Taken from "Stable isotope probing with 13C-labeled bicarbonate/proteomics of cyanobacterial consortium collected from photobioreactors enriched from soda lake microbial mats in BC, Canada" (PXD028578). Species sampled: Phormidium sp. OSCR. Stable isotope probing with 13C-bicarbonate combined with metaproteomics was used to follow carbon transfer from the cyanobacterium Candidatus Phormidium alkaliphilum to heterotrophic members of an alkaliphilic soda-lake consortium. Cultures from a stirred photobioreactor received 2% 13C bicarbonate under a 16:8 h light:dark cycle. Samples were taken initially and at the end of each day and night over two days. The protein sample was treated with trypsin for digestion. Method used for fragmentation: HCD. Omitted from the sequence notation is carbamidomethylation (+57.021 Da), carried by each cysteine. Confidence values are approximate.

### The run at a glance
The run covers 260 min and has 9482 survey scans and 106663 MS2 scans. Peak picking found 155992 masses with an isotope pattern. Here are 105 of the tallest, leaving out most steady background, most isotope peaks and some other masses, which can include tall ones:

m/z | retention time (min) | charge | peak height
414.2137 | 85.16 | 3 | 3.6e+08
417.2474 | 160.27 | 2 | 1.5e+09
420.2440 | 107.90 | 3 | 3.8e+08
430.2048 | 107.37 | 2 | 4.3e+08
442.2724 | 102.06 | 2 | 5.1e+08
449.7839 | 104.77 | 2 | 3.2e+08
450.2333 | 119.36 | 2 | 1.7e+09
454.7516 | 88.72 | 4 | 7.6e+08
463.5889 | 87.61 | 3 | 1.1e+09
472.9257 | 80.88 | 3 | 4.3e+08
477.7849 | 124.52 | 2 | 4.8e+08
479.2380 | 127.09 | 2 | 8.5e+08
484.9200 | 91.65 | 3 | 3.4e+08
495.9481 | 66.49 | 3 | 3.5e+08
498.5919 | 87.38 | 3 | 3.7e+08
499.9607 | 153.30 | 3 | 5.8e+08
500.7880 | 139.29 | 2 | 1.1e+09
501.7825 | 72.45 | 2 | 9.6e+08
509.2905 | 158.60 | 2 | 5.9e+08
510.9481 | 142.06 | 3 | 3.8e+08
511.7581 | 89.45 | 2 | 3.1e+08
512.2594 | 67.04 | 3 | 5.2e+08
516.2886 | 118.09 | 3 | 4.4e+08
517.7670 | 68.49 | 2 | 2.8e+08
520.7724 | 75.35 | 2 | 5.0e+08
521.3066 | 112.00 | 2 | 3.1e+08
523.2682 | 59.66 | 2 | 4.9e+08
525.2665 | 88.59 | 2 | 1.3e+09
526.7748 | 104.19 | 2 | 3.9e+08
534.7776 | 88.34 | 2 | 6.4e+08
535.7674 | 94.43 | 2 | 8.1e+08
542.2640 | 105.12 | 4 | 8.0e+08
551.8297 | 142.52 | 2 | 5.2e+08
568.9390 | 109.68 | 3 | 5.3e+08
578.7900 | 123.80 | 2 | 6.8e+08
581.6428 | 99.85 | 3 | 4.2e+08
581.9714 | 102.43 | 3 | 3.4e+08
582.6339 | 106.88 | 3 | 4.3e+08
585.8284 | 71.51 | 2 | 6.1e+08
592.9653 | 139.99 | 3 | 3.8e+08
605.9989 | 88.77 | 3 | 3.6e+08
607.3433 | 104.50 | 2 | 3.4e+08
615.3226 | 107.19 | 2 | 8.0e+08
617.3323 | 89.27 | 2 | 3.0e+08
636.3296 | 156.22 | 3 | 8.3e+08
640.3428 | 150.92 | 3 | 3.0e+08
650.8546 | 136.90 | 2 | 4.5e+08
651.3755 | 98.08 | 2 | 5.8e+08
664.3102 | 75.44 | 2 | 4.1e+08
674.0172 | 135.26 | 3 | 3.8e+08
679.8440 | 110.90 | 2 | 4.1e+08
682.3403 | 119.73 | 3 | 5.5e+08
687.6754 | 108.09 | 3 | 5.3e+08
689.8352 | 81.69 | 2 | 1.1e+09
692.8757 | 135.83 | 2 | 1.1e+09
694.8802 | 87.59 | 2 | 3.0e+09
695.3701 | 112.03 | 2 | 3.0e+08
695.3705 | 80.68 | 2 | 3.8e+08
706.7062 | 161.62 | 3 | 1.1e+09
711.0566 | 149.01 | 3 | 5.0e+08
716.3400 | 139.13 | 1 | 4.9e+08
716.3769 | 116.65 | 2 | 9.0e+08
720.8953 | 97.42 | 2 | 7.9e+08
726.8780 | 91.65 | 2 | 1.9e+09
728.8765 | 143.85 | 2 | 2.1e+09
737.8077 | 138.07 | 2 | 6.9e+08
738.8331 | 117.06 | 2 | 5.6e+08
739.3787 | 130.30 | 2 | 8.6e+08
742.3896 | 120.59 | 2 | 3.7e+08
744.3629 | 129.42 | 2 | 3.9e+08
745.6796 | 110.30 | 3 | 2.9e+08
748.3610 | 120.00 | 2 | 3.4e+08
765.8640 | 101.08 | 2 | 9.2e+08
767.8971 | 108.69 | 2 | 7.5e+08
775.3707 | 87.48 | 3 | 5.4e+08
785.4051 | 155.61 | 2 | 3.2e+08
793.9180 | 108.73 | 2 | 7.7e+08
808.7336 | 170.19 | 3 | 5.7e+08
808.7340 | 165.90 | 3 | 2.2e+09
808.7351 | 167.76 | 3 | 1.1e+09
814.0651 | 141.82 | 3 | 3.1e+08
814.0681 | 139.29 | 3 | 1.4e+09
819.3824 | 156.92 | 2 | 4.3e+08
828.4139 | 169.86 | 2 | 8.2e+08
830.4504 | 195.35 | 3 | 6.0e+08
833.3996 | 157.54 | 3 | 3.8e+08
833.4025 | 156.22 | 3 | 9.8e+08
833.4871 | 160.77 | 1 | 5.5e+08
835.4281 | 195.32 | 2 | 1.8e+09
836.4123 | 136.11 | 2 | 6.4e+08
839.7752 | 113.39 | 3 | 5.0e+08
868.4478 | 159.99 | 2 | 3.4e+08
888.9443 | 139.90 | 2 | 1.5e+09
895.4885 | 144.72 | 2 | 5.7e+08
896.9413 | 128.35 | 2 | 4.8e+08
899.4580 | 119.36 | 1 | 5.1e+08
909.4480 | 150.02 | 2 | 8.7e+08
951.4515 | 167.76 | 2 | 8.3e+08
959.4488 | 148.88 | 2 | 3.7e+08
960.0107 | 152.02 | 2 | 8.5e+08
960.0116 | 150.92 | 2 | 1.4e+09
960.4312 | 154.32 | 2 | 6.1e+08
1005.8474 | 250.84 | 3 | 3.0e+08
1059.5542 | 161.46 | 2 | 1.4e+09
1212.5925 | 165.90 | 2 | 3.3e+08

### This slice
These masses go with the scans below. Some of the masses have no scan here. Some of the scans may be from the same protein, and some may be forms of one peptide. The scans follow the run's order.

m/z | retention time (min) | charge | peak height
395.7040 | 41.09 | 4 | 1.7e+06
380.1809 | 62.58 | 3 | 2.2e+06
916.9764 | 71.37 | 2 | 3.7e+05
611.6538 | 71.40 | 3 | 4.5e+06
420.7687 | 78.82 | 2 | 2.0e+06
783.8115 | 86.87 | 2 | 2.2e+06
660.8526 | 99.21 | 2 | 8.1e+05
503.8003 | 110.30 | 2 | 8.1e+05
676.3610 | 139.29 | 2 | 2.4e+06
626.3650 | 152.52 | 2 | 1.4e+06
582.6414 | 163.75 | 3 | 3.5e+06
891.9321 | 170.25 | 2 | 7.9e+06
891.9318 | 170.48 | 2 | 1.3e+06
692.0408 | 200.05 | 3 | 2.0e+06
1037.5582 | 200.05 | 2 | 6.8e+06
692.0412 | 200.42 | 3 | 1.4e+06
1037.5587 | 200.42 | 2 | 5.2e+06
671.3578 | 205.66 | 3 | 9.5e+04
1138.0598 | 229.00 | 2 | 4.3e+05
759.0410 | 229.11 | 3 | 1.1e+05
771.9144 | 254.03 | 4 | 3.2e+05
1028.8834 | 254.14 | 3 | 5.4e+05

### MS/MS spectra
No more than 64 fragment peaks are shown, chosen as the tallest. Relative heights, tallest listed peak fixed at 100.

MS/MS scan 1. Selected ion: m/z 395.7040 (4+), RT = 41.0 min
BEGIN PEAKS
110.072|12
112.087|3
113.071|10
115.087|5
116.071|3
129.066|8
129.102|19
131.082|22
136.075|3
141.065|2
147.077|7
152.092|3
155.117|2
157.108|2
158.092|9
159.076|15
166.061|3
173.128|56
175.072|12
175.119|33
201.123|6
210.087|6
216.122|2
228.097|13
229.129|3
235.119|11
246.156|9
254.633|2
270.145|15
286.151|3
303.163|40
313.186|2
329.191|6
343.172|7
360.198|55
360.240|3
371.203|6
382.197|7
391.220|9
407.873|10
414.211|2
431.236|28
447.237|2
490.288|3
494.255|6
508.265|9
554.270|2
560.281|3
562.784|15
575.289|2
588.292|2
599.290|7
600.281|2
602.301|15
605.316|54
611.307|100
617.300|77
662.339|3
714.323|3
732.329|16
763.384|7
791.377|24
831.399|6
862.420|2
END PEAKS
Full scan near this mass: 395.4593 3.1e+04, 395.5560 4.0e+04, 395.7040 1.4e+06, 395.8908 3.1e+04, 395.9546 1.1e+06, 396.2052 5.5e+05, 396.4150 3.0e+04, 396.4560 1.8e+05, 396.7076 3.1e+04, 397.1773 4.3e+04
Interpretation: ASSIPHRVN[Deamidated]GEAGGAR - 0.99
Annotation: y1 +R 175.119; y2 +A 246.156; y3²⁺ +G 152.092; y4 +G 360.198; y5 +A 431.236; y5²⁺ 216.122; y6 +E 560.281; y7 +G 617.300; y8 +N[Deamidated] 732.329; y9 +V 831.399; y10²⁺ +R 494.255; y11²⁺ +H 562.784; y12²⁺ +P 611.307; y12³⁺ 407.873; b2 +AS 159.076; b11²⁺ 575.289; y1-H2O 157.108; y1-NH3 158.092; y2-NH3 229.129; y3-NH3 286.151; y4-NH3 343.172; y5-NH3 414.211; y7-H2O 599.290; y7-NH3 600.281; y8-H2O 714.323; y11-NH3²⁺ 554.270; b2-H2O 141.065; b3-H2O 228.097; b12-NH3²⁺ 602.301; a2 131.082; internal-AG 129.066; internal-SS-CO 147.077; internal-SI-CO 173.128; internal-SS 175.072; internal-SI 201.123; internal-PH 235.119; internal-RVN[Deamidated] 371.203; internal-PHR 391.220; internal-PHRV 490.288; internal-HRVN[Deamidated] 508.265; internal-PHRVN[Deamidated] 605.316; internal-PHRVN[Deamidated]G 662.339; imm(H) 110.072; imm(R-NH3) 112.087

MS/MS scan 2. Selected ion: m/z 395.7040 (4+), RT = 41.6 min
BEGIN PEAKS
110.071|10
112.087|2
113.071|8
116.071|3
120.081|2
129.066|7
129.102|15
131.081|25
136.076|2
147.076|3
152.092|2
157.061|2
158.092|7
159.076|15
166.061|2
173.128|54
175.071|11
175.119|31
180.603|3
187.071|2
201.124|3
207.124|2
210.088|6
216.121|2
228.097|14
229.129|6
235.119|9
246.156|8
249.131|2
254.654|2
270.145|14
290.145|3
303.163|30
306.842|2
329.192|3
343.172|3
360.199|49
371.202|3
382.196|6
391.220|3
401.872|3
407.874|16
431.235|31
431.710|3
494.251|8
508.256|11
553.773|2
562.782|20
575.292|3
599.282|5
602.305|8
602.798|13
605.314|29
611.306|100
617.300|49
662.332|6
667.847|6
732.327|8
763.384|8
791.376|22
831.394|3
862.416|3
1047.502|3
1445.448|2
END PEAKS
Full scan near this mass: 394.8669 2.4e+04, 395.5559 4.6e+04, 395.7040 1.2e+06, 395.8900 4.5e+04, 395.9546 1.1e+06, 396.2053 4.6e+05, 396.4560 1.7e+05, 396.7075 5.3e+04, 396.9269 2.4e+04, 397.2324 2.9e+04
Same precursor as scan 1. The peaks in common include that scan's y5²⁺, y7, y8, y9, y10²⁺, y11²⁺, y12²⁺ and y12³⁺.
Interpretation: ASSIPHRVN[Deamidated]GEAGGAR - 0.99
Annotation: y1 +R 175.119; y2 +A 246.156; y3²⁺ +G 152.092; y4 +G 360.199; y4²⁺ 180.603; y5 +A 431.235; y5²⁺ 216.121; y7 +GE 617.300; y8 +N[Deamidated] 732.327; y9 +V 831.394; y10²⁺ +R 494.251; y11²⁺ +H 562.782; y12²⁺ +P 611.306; y12³⁺ 407.874; y13²⁺ +I 667.847; b2 +AS 159.076; y1-NH3 158.092; y2-NH3 229.129; y4-NH3 343.172; y11-H2O²⁺ 553.773; y12-H2O²⁺ 602.305; y12-NH3²⁺ 602.798; b3-H2O 228.097; a2 131.081; internal-AG 129.066; internal-SS-CO 147.076; internal-SS-H2O 157.061; internal-SI-CO 173.128; internal-SS 175.071; internal-GE 187.071; internal-SI 201.124; internal-PH-CO 207.124; internal-PH 235.119; internal-RVN[Deamidated] 371.202; internal-PHR 391.220; internal-PHRVN[Deamidated] 605.314; internal-PHRVN[Deamidated]G 662.332; imm(H) 110.071; imm(R-NH3) 112.087

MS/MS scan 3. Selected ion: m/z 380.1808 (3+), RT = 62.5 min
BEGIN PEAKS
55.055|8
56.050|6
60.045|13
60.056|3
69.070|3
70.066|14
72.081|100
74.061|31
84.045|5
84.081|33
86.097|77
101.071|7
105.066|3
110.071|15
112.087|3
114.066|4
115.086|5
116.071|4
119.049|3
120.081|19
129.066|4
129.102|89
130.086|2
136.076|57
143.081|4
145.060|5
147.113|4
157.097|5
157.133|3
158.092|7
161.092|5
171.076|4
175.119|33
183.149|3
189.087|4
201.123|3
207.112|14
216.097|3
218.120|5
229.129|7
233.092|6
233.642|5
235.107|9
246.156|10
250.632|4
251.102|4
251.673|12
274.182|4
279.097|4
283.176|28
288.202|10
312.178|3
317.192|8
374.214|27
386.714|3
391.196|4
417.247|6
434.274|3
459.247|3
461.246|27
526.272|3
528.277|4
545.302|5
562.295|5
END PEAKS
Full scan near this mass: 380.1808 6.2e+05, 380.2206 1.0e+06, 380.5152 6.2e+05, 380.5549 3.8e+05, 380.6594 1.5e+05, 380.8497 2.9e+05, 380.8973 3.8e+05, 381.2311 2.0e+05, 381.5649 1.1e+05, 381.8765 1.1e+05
Interpretation: GVYDGTSFHR - 0.85
Annotation: y1 +R 175.119; y2 +H 312.178; y3 +F 459.247; b2 +GV 157.097; y1-NH3 158.092; y4-H2O 528.277; a2 129.102; internal-TS-CO 161.092; internal-TS-H2O 171.076; internal-TS 189.087; internal-SF-CO 207.112; internal-SF 235.107; internal-YD-CO 251.102; internal-YD 279.097; imm(S) 60.045; imm(V) 72.081; imm(T) 74.061; imm(H) 110.071; imm(R-NH3) 112.087; imm(F) 120.081; imm(Y) 136.076

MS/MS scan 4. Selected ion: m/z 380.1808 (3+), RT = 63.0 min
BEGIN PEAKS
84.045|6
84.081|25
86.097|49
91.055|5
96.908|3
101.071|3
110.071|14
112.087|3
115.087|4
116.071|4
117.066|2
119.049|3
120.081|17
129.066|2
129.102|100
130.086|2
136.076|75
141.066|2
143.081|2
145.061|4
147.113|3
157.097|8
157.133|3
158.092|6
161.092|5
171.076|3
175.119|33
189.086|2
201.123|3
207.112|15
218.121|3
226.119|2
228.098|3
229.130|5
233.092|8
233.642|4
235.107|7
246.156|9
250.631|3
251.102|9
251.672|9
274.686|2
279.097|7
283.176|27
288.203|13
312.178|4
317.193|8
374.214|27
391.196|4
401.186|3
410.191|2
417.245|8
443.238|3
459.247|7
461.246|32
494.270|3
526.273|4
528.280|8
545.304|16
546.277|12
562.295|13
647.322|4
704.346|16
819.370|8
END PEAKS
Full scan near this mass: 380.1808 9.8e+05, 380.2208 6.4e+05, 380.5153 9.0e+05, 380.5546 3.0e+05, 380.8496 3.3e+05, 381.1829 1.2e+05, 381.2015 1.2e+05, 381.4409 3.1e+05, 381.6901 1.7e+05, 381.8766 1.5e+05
The same precursor as scan 3. Recurring here: that scan's b2, y1, y2 and y3.
Interpretation: GVYDGTSFHR - 0.99
Annotation: y1 +R 175.119; y2 +H 312.178; y3 +F 459.247; y4 +S 546.277; y5 +T 647.322; y6 +G 704.346; y7 +D 819.370; y7²⁺ 410.191; b2 +GV 157.097; y1-NH3 158.092; y7-H2O²⁺ 401.186; a2 129.102; internal-TS-CO 161.092; internal-TS-H2O 171.076; internal-TS 189.086; internal-SF-CO 207.112; internal-SF 235.107; internal-YD-CO 251.102; internal-YD 279.097; imm(H) 110.071; imm(R-NH3) 112.087; imm(F) 120.081; imm(Y) 136.076

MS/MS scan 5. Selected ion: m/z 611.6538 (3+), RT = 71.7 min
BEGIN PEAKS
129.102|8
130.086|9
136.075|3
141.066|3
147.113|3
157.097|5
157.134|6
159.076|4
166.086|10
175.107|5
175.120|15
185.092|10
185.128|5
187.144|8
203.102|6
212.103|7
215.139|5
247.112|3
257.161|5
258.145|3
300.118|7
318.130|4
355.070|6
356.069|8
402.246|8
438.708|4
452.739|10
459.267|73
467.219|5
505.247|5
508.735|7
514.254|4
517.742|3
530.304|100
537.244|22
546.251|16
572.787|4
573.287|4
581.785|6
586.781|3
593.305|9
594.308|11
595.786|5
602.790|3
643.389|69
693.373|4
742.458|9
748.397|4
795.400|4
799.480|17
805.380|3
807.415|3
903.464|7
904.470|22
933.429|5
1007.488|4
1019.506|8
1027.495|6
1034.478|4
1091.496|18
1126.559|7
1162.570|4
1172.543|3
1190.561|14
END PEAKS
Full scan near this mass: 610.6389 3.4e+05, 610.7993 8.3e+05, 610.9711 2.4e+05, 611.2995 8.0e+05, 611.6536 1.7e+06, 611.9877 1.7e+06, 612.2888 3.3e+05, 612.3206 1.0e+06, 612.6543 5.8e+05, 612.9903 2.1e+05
Interpretation: VM[Oxidation]M[Oxidation]RPASAGTGVIAGGAVR - 0.99
Annotation: y1 +R 175.120; y4 +GAV 402.246; y5 +G 459.267; y6 +A 530.304; y7 +I 643.389; y8 +V 742.458; y9 +G 799.480; b2 +VM[Oxidation] 247.112; b8²⁺ 438.708; b9 +G 933.429; b9²⁺ 467.219; b10 +T 1034.478; b10²⁺ 517.742; b11 +G 1091.496; b11²⁺ 546.251; b12 +V 1190.561; b12²⁺ 595.786; y2-NH3 257.161; b10-H2O²⁺ 508.735; b11-CH4SO 1027.495; b11-H2O²⁺ 537.244; b12-H2O²⁺ 586.781; a12 1162.570; internal-GV-CO 129.102; internal-AS-H2O 141.066; internal-GV 157.097; internal-IA-CO 157.134; internal-AS 159.076; internal-IA 185.128; internal-TGV 258.145

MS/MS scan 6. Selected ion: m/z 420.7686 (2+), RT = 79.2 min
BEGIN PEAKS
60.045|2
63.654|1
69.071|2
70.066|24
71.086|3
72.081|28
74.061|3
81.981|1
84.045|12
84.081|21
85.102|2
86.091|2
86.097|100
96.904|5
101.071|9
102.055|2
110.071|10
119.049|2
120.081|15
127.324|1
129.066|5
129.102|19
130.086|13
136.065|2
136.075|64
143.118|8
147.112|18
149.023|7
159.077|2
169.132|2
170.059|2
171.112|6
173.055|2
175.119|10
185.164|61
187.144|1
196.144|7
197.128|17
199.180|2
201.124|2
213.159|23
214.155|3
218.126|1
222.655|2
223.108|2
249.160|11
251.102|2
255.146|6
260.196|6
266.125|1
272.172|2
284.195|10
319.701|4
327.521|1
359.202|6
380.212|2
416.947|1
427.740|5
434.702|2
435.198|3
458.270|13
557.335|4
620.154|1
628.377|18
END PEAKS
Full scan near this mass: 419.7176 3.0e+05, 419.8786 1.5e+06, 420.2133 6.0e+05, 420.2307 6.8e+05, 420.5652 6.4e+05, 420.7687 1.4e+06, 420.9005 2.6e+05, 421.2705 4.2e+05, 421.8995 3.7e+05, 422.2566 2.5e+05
Interpretation: IVAVVSPR - 0.99
Annotation: y1 +R 175.119; y2 +P 272.172; y3 +S 359.202; y4 +V 458.270; y5 +V 557.335; y6 +A 628.377; b2 +IV 213.159; b3 +A 284.195; y2-NH3 255.146; a2 185.164; internal-VA-CO 143.118; internal-VA 171.112; imm(S) 60.045; imm(P) 70.066; imm(V) 72.081; imm(L/I) 86.097

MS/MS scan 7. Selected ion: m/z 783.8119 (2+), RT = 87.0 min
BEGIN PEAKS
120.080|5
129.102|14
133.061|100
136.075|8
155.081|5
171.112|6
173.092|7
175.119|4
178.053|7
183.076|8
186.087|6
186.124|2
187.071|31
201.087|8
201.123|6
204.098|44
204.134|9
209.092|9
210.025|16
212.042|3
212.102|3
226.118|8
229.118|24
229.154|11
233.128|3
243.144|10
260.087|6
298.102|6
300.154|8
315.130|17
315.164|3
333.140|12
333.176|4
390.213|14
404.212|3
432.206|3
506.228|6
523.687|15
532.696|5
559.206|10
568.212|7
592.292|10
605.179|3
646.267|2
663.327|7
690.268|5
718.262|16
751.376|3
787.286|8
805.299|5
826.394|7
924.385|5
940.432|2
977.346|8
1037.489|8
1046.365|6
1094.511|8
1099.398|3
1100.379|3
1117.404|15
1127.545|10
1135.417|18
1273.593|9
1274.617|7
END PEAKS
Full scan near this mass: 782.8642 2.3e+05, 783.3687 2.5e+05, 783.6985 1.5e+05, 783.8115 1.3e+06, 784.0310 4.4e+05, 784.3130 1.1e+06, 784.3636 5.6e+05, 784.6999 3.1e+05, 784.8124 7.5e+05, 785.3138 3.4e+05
Interpretation: unknown

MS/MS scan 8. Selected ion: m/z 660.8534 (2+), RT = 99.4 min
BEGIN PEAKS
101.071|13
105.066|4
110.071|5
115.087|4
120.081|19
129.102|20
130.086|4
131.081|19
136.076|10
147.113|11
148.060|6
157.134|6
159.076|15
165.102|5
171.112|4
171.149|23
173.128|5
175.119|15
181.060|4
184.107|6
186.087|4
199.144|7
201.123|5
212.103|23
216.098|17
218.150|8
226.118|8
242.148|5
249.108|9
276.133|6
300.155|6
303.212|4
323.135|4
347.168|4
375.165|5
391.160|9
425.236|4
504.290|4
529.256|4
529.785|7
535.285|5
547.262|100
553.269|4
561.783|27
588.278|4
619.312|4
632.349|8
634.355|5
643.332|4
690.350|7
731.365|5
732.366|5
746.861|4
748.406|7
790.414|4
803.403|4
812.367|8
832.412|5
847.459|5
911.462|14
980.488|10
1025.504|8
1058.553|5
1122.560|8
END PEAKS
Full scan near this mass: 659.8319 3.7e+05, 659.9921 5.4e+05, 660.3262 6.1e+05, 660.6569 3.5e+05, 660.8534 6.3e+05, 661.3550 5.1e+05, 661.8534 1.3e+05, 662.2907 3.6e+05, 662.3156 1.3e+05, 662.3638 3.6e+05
Interpretation: VVPNYNVM[Oxidation]GIAK - 0.99
Protein: Enoyl-[acyl-carrier-protein] reductase [NADH] (Osc7112_5424, K9VR24, Phormidium nigroviride)
Annotation: y1 +K 147.113; y2 +A 218.150; y5 +M[Oxidation]GI 535.285; y6 +V 634.355; y7 +N 748.406; y8 +Y 911.462; y9 +N 1025.504; y10 +P 1122.560; y10²⁺ 561.783; b2 +VV 199.144; y1-H2O 129.102; y1-NH3 130.086; y2-NH3 201.123; y7-NH3 731.365; y10-CH4SO²⁺ 529.785; y10-NH3²⁺ 553.269; a2 171.149; internal-GIA 242.148; internal-PNY 375.165; internal-PNYNV 588.278; imm(Y) 136.076

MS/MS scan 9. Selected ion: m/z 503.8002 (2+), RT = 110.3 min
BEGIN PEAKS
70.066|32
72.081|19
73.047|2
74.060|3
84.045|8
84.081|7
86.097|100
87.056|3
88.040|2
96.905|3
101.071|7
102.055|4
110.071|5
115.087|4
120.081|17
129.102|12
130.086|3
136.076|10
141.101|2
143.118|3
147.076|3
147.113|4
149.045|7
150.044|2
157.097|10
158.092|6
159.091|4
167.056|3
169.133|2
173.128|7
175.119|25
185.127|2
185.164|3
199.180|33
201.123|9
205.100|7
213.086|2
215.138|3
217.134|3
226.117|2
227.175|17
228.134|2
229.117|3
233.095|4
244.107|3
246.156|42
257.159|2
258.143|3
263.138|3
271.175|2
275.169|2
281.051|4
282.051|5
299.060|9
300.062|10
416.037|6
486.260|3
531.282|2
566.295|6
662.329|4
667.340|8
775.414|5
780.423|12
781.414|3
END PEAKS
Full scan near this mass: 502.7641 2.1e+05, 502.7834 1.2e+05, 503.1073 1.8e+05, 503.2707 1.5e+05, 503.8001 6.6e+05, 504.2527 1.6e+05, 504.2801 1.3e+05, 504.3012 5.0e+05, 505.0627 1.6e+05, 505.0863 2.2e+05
Interpretation: ILLTSGFQK - 0.99
Annotation: y1 +K 147.113; y2 +Q 275.169; y5 +SGF 566.295; y6 +T 667.340; y7 +L 780.423; b2 +IL 227.175; y1-H2O 129.102; y1-NH3 130.086; y2-H2O 257.159; y2-NH3 258.143; a2 199.180; imm(T) 74.060; imm(Q-NH3) 84.045; imm(K-NH3) 84.081; imm(L/I) 86.097; imm(Q) 101.071; imm(F) 120.081

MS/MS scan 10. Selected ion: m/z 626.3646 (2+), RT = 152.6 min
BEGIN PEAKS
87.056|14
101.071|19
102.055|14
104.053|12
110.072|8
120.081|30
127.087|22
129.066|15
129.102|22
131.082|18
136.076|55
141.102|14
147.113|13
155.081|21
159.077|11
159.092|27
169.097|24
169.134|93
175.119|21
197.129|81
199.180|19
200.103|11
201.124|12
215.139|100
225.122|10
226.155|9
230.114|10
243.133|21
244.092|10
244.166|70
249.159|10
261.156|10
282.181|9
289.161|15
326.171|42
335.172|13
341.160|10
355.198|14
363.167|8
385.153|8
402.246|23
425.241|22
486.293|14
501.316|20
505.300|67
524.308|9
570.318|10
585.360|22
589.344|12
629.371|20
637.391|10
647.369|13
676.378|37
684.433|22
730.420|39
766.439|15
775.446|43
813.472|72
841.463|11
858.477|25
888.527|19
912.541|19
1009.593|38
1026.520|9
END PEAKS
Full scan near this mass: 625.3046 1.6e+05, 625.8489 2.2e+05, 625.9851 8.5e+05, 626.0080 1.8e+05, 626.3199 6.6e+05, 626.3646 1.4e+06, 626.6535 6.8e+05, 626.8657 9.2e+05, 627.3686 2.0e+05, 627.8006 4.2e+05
Interpretation: EIPVEVVLEPK - 0.99
Annotation: y1 +K 147.113; y2 +P 244.166; y4 +LE 486.293; y5 +V 585.360; y6 +V 684.433; y7 +E 813.472; y8 +V 912.541; y9 +P 1009.593; y9²⁺ 505.300; b2 +EI 243.133; b7 766.439; y1-H2O 129.102; y2-H2O 226.155; y3-H2O 355.198; b2-H2O 225.122; a1 102.055; a2 215.139; internal-PVE 326.171; internal-PVEV 425.241; internal-PVEVV 524.308; internal-PVEVVL 637.391
Probable co-eluting peptide: SANEGFMPAIQTQVLNR/3 at m/z 625.99, with b2 159.077; y1 175.119; y2 289.161; y3 402.246; y4 501.316; y5 629.371; y6 730.420; y7 858.477

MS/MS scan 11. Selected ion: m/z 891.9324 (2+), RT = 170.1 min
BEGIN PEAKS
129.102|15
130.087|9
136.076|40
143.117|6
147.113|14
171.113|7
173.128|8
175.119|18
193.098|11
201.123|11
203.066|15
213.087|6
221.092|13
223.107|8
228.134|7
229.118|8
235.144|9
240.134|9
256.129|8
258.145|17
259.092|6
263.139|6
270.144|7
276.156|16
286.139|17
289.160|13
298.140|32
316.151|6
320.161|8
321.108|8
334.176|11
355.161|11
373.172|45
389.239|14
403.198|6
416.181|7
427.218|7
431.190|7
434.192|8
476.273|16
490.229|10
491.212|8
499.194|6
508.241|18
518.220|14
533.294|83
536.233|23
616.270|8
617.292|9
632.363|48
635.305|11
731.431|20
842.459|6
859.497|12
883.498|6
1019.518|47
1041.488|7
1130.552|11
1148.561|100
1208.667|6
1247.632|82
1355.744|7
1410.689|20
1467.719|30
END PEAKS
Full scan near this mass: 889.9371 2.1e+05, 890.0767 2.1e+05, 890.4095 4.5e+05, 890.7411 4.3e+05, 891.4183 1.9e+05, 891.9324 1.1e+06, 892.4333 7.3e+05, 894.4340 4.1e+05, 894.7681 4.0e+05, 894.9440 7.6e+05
Interpretation: no peptide assigned

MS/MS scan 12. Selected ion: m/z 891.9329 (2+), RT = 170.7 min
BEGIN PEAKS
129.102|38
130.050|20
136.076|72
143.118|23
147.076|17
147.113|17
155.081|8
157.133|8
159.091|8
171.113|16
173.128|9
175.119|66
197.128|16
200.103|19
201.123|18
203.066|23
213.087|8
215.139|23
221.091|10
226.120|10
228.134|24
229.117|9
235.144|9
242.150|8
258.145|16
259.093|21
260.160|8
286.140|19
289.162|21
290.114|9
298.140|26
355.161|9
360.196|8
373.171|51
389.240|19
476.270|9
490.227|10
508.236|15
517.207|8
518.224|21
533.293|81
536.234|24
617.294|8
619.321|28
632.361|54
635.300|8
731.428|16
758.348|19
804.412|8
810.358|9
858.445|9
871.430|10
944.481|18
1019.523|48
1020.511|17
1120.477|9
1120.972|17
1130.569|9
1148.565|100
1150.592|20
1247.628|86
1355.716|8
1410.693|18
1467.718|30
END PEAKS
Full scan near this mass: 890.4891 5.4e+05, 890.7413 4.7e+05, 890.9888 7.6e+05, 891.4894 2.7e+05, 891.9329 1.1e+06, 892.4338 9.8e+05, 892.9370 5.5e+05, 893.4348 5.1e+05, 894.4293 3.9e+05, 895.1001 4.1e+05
Interpretation: DSLGYVECQVVGSVE[Methyl]K - 0.60
Annotation: y1 +K 147.113; y3 +VE[Methyl] 389.240; y4 +S 476.270; y5 +G 533.293; y6 +V 632.361; y7 +V 731.428; y9 +CQ 1019.523; y10 +E 1148.565; y11 +V 1247.628; y12 +Y 1410.693; y13 +G 1467.718; b2 +DS 203.066; b4 +LG 373.171; b5 +Y 536.234; b6 +V 635.300; y1-H2O 129.102; b3-H2O 298.140; b4-H2O 355.161; b5-H2O 518.224; b6-H2O 617.294; a5 508.236; internal-LG-CO 143.118; internal-LG 171.113; internal-SL-CO 173.128; internal-SL 201.123; internal-GY 221.091; internal-QV 228.134; internal-VE 229.117; internal-SLG 258.145; internal-VECQ 517.207; imm(Y) 136.076

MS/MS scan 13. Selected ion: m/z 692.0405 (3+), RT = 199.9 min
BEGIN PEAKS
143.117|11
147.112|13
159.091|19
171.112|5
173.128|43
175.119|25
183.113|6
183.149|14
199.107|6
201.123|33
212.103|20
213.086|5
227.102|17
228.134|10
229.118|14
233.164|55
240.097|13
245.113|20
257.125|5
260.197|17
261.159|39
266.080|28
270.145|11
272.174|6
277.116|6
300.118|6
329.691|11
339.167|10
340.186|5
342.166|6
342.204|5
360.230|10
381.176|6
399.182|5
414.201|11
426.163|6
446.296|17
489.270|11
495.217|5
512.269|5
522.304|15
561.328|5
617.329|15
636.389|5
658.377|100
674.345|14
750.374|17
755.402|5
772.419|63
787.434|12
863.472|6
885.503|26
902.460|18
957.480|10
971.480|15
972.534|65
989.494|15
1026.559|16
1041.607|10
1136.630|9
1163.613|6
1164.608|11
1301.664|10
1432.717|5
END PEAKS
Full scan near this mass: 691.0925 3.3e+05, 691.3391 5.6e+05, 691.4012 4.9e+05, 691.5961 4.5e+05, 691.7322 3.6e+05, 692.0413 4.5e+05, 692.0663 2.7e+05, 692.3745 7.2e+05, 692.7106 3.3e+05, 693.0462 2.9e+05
Interpretation: FLVEQGIDSISLNPDSVLK - 0.99
Annotation: y1 +K 147.112; y2 +L 260.197; y4 +SV 446.296; y5 +D 561.328; y6 +P 658.377; y6²⁺ 329.691; y7 +N 772.419; y8 +L 885.503; y9 +S 972.534; b2 +FL 261.159; b3 +V 360.230; b4 +E 489.270; b5 +Q 617.329; b6 +G 674.345; b7 +I 787.434; b8 +D 902.460; b9 +S 989.494; b9-H2O 971.480; a2 233.164; internal-GI-CO 143.117; internal-GI 171.112; internal-SI-CO 173.128; internal-SI-H2O 183.113; internal-SI 201.123; internal-NP 212.103; internal-PD 213.086; internal-LN 228.134; internal-VE 229.118; internal-PDS 300.118; internal-LVE 342.204; internal-VEQG 414.201; internal-PDSVL 512.269

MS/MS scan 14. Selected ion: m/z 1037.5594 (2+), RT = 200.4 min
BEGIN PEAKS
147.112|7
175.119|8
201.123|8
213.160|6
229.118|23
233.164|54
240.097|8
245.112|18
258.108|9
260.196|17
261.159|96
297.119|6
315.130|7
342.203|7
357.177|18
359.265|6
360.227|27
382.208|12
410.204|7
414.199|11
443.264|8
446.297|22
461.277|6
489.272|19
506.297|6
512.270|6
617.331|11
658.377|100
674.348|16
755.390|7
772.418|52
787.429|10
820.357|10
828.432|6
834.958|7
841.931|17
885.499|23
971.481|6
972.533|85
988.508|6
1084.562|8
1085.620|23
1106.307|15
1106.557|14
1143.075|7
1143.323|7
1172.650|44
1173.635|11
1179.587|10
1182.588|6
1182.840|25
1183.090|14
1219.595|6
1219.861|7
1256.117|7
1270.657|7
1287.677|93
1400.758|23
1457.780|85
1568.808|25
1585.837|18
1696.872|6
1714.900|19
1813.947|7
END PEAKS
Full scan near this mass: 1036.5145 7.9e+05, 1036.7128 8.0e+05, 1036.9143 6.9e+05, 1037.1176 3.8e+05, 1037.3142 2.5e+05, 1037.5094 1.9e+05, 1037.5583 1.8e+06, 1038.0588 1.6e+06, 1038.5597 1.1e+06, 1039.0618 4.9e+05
Same neutral mass as scan 13, at another charge. Shared peaks include scan 13's b7, y1, y2, y4, y6, y7, y8 and y9.
Interpretation: FLVEQGIDSISLNPDSVLK - 0.99
Annotation: y1 +K 147.112; y2 +L 260.196; y3 +V 359.265; y4 +S 446.297; y6 +PD 658.377; y7 +N 772.418; y8 +L 885.499; y9 +S 972.533; y10 +I 1085.620; y11 +S 1172.650; y12 +D 1287.677; y13 +I 1400.758; y14 +G 1457.780; y15 +Q 1585.837; y16 +E 1714.900; y17 +V 1813.947; b2 +FL 261.159; b3 +V 360.227; b4 +E 489.272; b5 +Q 617.331; b6 +G 674.348; b7 +I 787.429; y7-NH3 755.390; y12-NH3 1270.657; y15-NH3 1568.808; y16-H2O 1696.872; b9-H2O 971.481; b10-H2O 1084.562; a2 233.164; a4 461.277; internal-SI 201.123; internal-LV 213.160; internal-VE 229.118; internal-EQ-H2O 240.097; internal-EQ 258.108; internal-EQG-H2O 297.119; internal-EQG 315.130; internal-LVE 342.203; internal-VEQ 357.177; internal-VEQG 414.199; internal-PDSVL 512.270

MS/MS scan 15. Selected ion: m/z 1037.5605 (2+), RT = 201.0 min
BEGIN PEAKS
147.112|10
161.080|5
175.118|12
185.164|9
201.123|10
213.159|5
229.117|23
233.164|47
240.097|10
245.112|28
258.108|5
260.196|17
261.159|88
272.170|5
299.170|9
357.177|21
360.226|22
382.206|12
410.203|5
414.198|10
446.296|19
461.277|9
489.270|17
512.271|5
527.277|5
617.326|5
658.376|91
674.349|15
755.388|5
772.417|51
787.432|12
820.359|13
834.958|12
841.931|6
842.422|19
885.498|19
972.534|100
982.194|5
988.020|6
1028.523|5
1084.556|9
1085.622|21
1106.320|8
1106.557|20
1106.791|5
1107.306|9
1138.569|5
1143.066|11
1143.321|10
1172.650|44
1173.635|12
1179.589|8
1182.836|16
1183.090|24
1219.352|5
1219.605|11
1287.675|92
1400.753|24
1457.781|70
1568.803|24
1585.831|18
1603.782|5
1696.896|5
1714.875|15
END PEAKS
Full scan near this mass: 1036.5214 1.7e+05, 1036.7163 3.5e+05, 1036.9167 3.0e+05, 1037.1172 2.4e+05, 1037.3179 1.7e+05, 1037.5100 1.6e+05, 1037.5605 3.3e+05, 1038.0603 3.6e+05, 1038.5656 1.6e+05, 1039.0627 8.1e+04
The same precursor as scan 14. Recurring here: scan 14's y9, y10, y11, y12, y13, y14, y15 and y16.
Interpretation: FLVEQGIDSISLNPDSVLK - 0.99
Annotation: y1 +K 147.112; y2 +L 260.196; y4 +SV 446.296; y6 +PD 658.376; y7 +N 772.417; y8 +L 885.498; y9 +S 972.534; y10 +I 1085.622; y11 +S 1172.650; y12 +D 1287.675; y13 +I 1400.753; y14 +G 1457.781; y15 +Q 1585.831; y16 +E 1714.875; b2 +FL 261.159; b3 +V 360.226; b4 +E 489.270; b5 +Q 617.326; b6 +G 674.349; b7 +I 787.432; y7-NH3 755.388; y15-NH3 1568.803; b10-H2O 1084.556; a2 233.164; a4 461.277; internal-LV-CO 185.164; internal-SI 201.123; internal-LV 213.159; internal-VE 229.117; internal-EQ-H2O 240.097; internal-EQ 258.108; internal-QGI 299.170; internal-VEQ 357.177; internal-VEQG 414.198; internal-PDSVL 512.271

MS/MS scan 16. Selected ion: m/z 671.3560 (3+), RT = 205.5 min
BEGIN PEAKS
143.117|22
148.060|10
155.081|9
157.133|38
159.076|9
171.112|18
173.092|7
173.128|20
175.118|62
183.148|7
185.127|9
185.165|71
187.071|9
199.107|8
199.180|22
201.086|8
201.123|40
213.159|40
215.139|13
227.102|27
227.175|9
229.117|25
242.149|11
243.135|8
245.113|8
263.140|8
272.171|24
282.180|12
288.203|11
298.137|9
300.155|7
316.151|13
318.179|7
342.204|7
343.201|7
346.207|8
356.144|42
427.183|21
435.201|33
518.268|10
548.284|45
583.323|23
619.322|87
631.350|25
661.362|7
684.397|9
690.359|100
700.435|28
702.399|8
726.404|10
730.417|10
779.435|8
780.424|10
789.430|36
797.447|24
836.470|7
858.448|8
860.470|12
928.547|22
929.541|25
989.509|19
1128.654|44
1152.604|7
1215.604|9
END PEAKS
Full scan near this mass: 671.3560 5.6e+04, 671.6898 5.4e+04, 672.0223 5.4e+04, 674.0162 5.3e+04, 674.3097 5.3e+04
Interpretation: LLNNQITPEEAVAALMER - 0.99
Annotation: y1 +R 175.118; y3 +ME 435.201; y4 +L 548.284; y5 +A 619.322; y6 +A 690.359; y7 +V 789.430; y8 +A 860.470; y9 +E 989.509; y11 +PE 1215.604; b2 +LL 227.175; b5 +NNQ 583.323; b7 +IT 797.447; b7-H2O 779.435; b7-NH3 780.424; a2 199.180; internal-AVA 242.149; internal-EAV 300.155; internal-PEE 356.144; internal-PEEA 427.183

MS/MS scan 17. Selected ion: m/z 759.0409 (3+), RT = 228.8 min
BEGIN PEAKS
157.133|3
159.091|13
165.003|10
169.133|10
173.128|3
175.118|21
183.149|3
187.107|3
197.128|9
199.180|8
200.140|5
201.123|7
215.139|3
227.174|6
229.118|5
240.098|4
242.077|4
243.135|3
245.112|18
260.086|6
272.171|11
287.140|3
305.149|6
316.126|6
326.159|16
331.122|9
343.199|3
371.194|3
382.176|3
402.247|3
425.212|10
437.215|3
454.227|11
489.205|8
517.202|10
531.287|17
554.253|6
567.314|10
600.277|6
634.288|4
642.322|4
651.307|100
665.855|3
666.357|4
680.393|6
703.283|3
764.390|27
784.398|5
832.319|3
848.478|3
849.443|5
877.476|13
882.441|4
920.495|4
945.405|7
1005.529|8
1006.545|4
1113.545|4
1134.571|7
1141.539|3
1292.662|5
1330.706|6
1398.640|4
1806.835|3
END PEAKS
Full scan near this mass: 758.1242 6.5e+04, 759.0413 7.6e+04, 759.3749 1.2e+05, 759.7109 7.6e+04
Interpretation: GSDAWWELPVEQLLPESYR - 0.99
Annotation: y1 +R 175.118; y3 +SY 425.212; y4 +E 554.253; y5 +P 651.307; y5²⁺ 326.159; y6 +L 764.390; y7 +L 877.476; y8 +Q 1005.529; y9 +E 1134.571; y11 +PV 1330.706; y11²⁺ 665.855; b3 +GSD 260.086; b4 +A 331.122; b5 +W 517.202; b6 +W 703.283; b7 +E 832.319; b8 +L 945.405; b10 +PV 1141.539; b12 +EQ 1398.640; y5-NH3 634.288; b3-H2O 242.077; a5 489.205; internal-PV-CO 169.133; internal-PV 197.128; internal-LL-CO 199.180; internal-VE-CO 201.123; internal-EL-CO 215.139; internal-LL 227.174; internal-VE 229.118; internal-EL 243.135; internal-WE 316.126; internal-EQL 371.194; internal-PVEQ 454.227; internal-PVEQL 567.314; internal-PVEQLL 680.393; imm(W) 159.091; y11²⁺ 13C 666.357

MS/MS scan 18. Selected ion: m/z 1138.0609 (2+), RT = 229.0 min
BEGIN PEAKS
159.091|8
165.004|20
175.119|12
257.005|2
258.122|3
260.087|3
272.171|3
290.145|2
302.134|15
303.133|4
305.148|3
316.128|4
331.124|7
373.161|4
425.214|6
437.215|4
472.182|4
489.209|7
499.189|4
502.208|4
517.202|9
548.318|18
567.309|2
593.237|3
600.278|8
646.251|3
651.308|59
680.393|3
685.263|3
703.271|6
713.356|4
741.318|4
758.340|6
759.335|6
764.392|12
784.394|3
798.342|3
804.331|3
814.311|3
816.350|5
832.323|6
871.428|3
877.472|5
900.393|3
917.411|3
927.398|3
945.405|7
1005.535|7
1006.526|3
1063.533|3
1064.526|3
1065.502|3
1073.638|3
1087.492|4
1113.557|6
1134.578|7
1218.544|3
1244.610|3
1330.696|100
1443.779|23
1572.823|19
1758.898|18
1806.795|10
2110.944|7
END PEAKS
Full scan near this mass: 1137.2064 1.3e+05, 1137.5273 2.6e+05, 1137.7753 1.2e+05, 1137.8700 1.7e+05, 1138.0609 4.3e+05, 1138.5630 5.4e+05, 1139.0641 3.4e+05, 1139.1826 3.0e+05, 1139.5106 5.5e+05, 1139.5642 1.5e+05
Same neutral mass as scan 17, in a different charge state and at about the same time. Shared peaks include scan 17's y1, y3, y5, y6, y7, y8, y9 and y11.
Interpretation: GSDAWWELPVEQLLPESYR - 0.99
Annotation: y1 +R 175.119; y3 +SY 425.214; y5 +PE 651.308; y6 +L 764.392; y7 +L 877.472; y8 +Q 1005.535; y9 +E 1134.578; y11 +PV 1330.696; y12 +L 1443.779; y13 +E 1572.823; y14 +W 1758.898; b3 +GSD 260.087; b4 +A 331.124; b5 +W 517.202; b7 +WE 832.323; b8 +L 945.405; b5-H2O 499.189; b7-H2O 814.311; b8-H2O 927.398; a5 489.209; a7 804.331; a8 917.411; internal-AW 258.122; internal-WE 316.128; internal-WWE 502.208; internal-PVEQL 567.309; internal-PVEQLL 680.393; imm(W) 159.091

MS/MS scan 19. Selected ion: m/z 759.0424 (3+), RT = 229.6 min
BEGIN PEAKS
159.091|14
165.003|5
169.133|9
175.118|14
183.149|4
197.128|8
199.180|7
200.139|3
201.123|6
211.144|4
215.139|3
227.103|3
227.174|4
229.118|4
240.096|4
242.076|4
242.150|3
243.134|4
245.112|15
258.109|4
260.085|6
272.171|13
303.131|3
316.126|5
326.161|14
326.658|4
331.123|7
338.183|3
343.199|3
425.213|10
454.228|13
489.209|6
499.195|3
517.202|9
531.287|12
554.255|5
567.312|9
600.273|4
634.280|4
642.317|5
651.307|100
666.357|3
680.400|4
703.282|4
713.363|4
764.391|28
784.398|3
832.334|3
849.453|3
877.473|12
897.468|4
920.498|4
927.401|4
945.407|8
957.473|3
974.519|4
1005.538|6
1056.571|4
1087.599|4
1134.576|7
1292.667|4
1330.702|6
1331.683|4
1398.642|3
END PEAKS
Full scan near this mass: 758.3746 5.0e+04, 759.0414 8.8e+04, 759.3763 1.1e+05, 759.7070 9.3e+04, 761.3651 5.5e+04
Same neutral mass as scan 18, at another charge. Shared peaks include that scan's y1, y3, y5, y6, y7, y8, y9 and y11.
Interpretation: GSDAWWELPVEQLLPESYR - 0.99
Annotation: y1 +R 175.118; y2 +Y 338.183; y3 +S 425.213; y4 +E 554.255; y5 +P 651.307; y5²⁺ 326.161; y6 +L 764.391; y7 +L 877.473; y8 +Q 1005.538; y9 +E 1134.576; y11 +PV 1330.702; b3 +GSD 260.085; b4 +A 331.123; b5 +W 517.202; b6 +W 703.282; b7 +E 832.334; b8 +L 945.407; b12 1398.642; y5-NH3 634.280; b3-H2O 242.076; b5-H2O 499.195; b8-H2O 927.401; a4 303.131; a5 489.209; internal-PV-CO 169.133; internal-LP-CO 183.149; internal-PV 197.128; internal-LL-CO 199.180; internal-VE-CO 201.123; internal-LP 211.144; internal-EL-CO 215.139; internal-PE 227.103; internal-LL 227.174; internal-VE 229.118; internal-EQ-H2O 240.096; internal-QL 242.150; internal-EL 243.134; internal-EQ 258.109; internal-WE 316.126; internal-PVEQ 454.228; internal-PVEQL 567.312; internal-PVEQLL 680.400; imm(W) 159.091

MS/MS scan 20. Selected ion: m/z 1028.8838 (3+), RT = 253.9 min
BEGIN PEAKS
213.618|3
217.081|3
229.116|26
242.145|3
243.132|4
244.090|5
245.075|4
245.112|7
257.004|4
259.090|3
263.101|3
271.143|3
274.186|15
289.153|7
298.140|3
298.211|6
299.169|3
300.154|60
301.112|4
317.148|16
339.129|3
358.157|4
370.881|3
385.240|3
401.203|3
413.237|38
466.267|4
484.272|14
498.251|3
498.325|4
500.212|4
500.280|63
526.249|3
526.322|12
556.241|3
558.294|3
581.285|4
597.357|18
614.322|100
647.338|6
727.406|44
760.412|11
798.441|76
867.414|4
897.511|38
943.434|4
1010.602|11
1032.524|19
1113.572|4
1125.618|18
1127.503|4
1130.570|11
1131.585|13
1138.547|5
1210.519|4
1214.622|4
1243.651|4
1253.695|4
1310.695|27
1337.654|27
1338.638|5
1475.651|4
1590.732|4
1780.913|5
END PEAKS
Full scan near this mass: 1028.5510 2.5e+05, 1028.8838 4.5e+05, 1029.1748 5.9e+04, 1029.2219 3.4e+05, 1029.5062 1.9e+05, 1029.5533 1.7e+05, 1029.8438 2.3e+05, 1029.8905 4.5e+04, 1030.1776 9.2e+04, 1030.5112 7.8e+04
Interpretation: DLAILAYSNAVTALN[Deamidated]ELGQDLVAINPEVR picked at isotope +1 - 0.50; DLAILAYSNAVTALNELGQDLVAINPEVR picked at isotope +2 - 0.40
The 1 Da shift has two readings: isotope or deamidation.
Annotation for the leading candidate: y2 +VR 274.186; y4 +PE 500.280; y5 +N 614.322; y6 +I 727.406; y7 +A 798.441; y8 +V 897.511; y9 +L 1010.602; y10 +D 1125.618; y12 +GQ 1310.695; b2 +DL 229.116; b3 +A 300.154; b4 +I 413.237; b5 +L 526.322; b6 +A 597.357; b7 +Y 760.412; b10 +SNA 1032.524; b11 +V 1131.585; y12-NH3²⁺ 647.338; b12-H2O 1214.622; a4 385.240; a5 498.325; internal-N[Deamidated]E-CO 217.081; internal-EL 243.132; internal-QD 244.090; internal-N[Deamidated]E 245.075; internal-LAI 298.211; internal-LGQ 299.169; internal-GQD 301.112; internal-LN[Deamidated]E 358.157; internal-TALN[Deamidated] 401.203

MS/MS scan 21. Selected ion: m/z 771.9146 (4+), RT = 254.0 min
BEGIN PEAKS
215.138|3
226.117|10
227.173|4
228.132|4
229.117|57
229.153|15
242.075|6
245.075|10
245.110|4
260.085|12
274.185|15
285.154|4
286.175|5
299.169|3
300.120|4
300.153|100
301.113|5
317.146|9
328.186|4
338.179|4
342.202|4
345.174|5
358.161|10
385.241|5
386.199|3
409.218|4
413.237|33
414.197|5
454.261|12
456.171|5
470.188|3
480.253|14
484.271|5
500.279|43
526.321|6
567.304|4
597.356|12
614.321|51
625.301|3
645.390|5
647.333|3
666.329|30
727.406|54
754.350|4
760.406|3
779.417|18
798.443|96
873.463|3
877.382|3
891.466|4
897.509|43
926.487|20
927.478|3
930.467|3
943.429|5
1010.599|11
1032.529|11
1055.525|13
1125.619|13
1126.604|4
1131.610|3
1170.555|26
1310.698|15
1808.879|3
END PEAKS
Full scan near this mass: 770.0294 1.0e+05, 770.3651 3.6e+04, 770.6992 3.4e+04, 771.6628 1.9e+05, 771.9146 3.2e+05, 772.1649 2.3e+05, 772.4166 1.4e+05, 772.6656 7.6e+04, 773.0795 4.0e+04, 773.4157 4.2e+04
Interpretation: DLAILAYSNAVTALN[Deamidated]ELGQDLVAINPEVR picked at isotope +1 - 0.80; DLAILAYSNAVTALNELGQDLVAINPEVR picked at isotope +2 - 0.05
The 1 Da shift has two readings: isotope or deamidation.
Annotation for the leading candidate: y2 +VR 274.185; y4 +PE 500.279; y5 +N 614.321; y6 +I 727.406; y7 +A 798.443; y8 +V 897.509; y9 +L 1010.599; y10 +D 1125.619; y12 +GQ 1310.698; y17²⁺ 926.487; b2 +DL 229.117; b3 +A 300.153; b4 +I 413.237; b5 +L 526.321; b6 +A 597.356; b10 1032.529; y3-NH3 386.199; a4 385.241; internal-IL 227.173; internal-IN 228.132; internal-N[Deamidated]E 245.075; internal-NAV 285.154; internal-TAL 286.175; internal-LGQ 299.169; internal-GQD 301.113; internal-DLV 328.186; internal-LN[Deamidated]E 358.161; internal-LGQD 414.197

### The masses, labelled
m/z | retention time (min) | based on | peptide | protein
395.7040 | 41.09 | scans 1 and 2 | ASSIPHRVN[Deamidated]GEAGGAR | -
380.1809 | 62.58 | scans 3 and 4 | GVYDGTSFHR | -
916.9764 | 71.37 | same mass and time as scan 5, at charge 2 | VM[Oxidation]M[Oxidation]RPASAGTGVIAGGAVR | -
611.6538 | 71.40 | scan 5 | VM[Oxidation]M[Oxidation]RPASAGTGVIAGGAVR | -
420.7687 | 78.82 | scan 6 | IVAVVSPR | -
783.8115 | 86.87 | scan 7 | unknown | -
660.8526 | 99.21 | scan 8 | VVPNYNVM[Oxidation]GIAK | Enoyl-[acyl-carrier-protein] reductase [NADH] (K9VR24)
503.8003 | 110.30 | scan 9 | ILLTSGFQK | -
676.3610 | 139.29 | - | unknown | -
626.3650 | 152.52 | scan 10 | EIPVEVVLEPK | -
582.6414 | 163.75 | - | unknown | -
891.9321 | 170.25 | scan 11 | unknown | -
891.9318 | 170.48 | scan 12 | DSLGYVECQVVGSVE[Methyl]K (uncertain) | -
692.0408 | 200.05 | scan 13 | FLVEQGIDSISLNPDSVLK | -
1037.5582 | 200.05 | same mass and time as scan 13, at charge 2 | FLVEQGIDSISLNPDSVLK | -
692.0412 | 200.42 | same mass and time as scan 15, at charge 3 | FLVEQGIDSISLNPDSVLK | -
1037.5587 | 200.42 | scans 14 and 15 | FLVEQGIDSISLNPDSVLK | -
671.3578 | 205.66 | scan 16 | LLNNQITPEEAVAALMER | -
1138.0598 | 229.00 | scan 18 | GSDAWWELPVEQLLPESYR | -
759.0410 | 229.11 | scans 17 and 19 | GSDAWWELPVEQLLPESYR | -
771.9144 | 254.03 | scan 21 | DLAILAYSNAVTALN[Deamidated]ELGQDLVAINPEVR picked at isotope +1 (uncertain) | -
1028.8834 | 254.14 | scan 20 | DLAILAYSNAVTALN[Deamidated]ELGQDLVAINPEVR picked at isotope +1 (uncertain) | -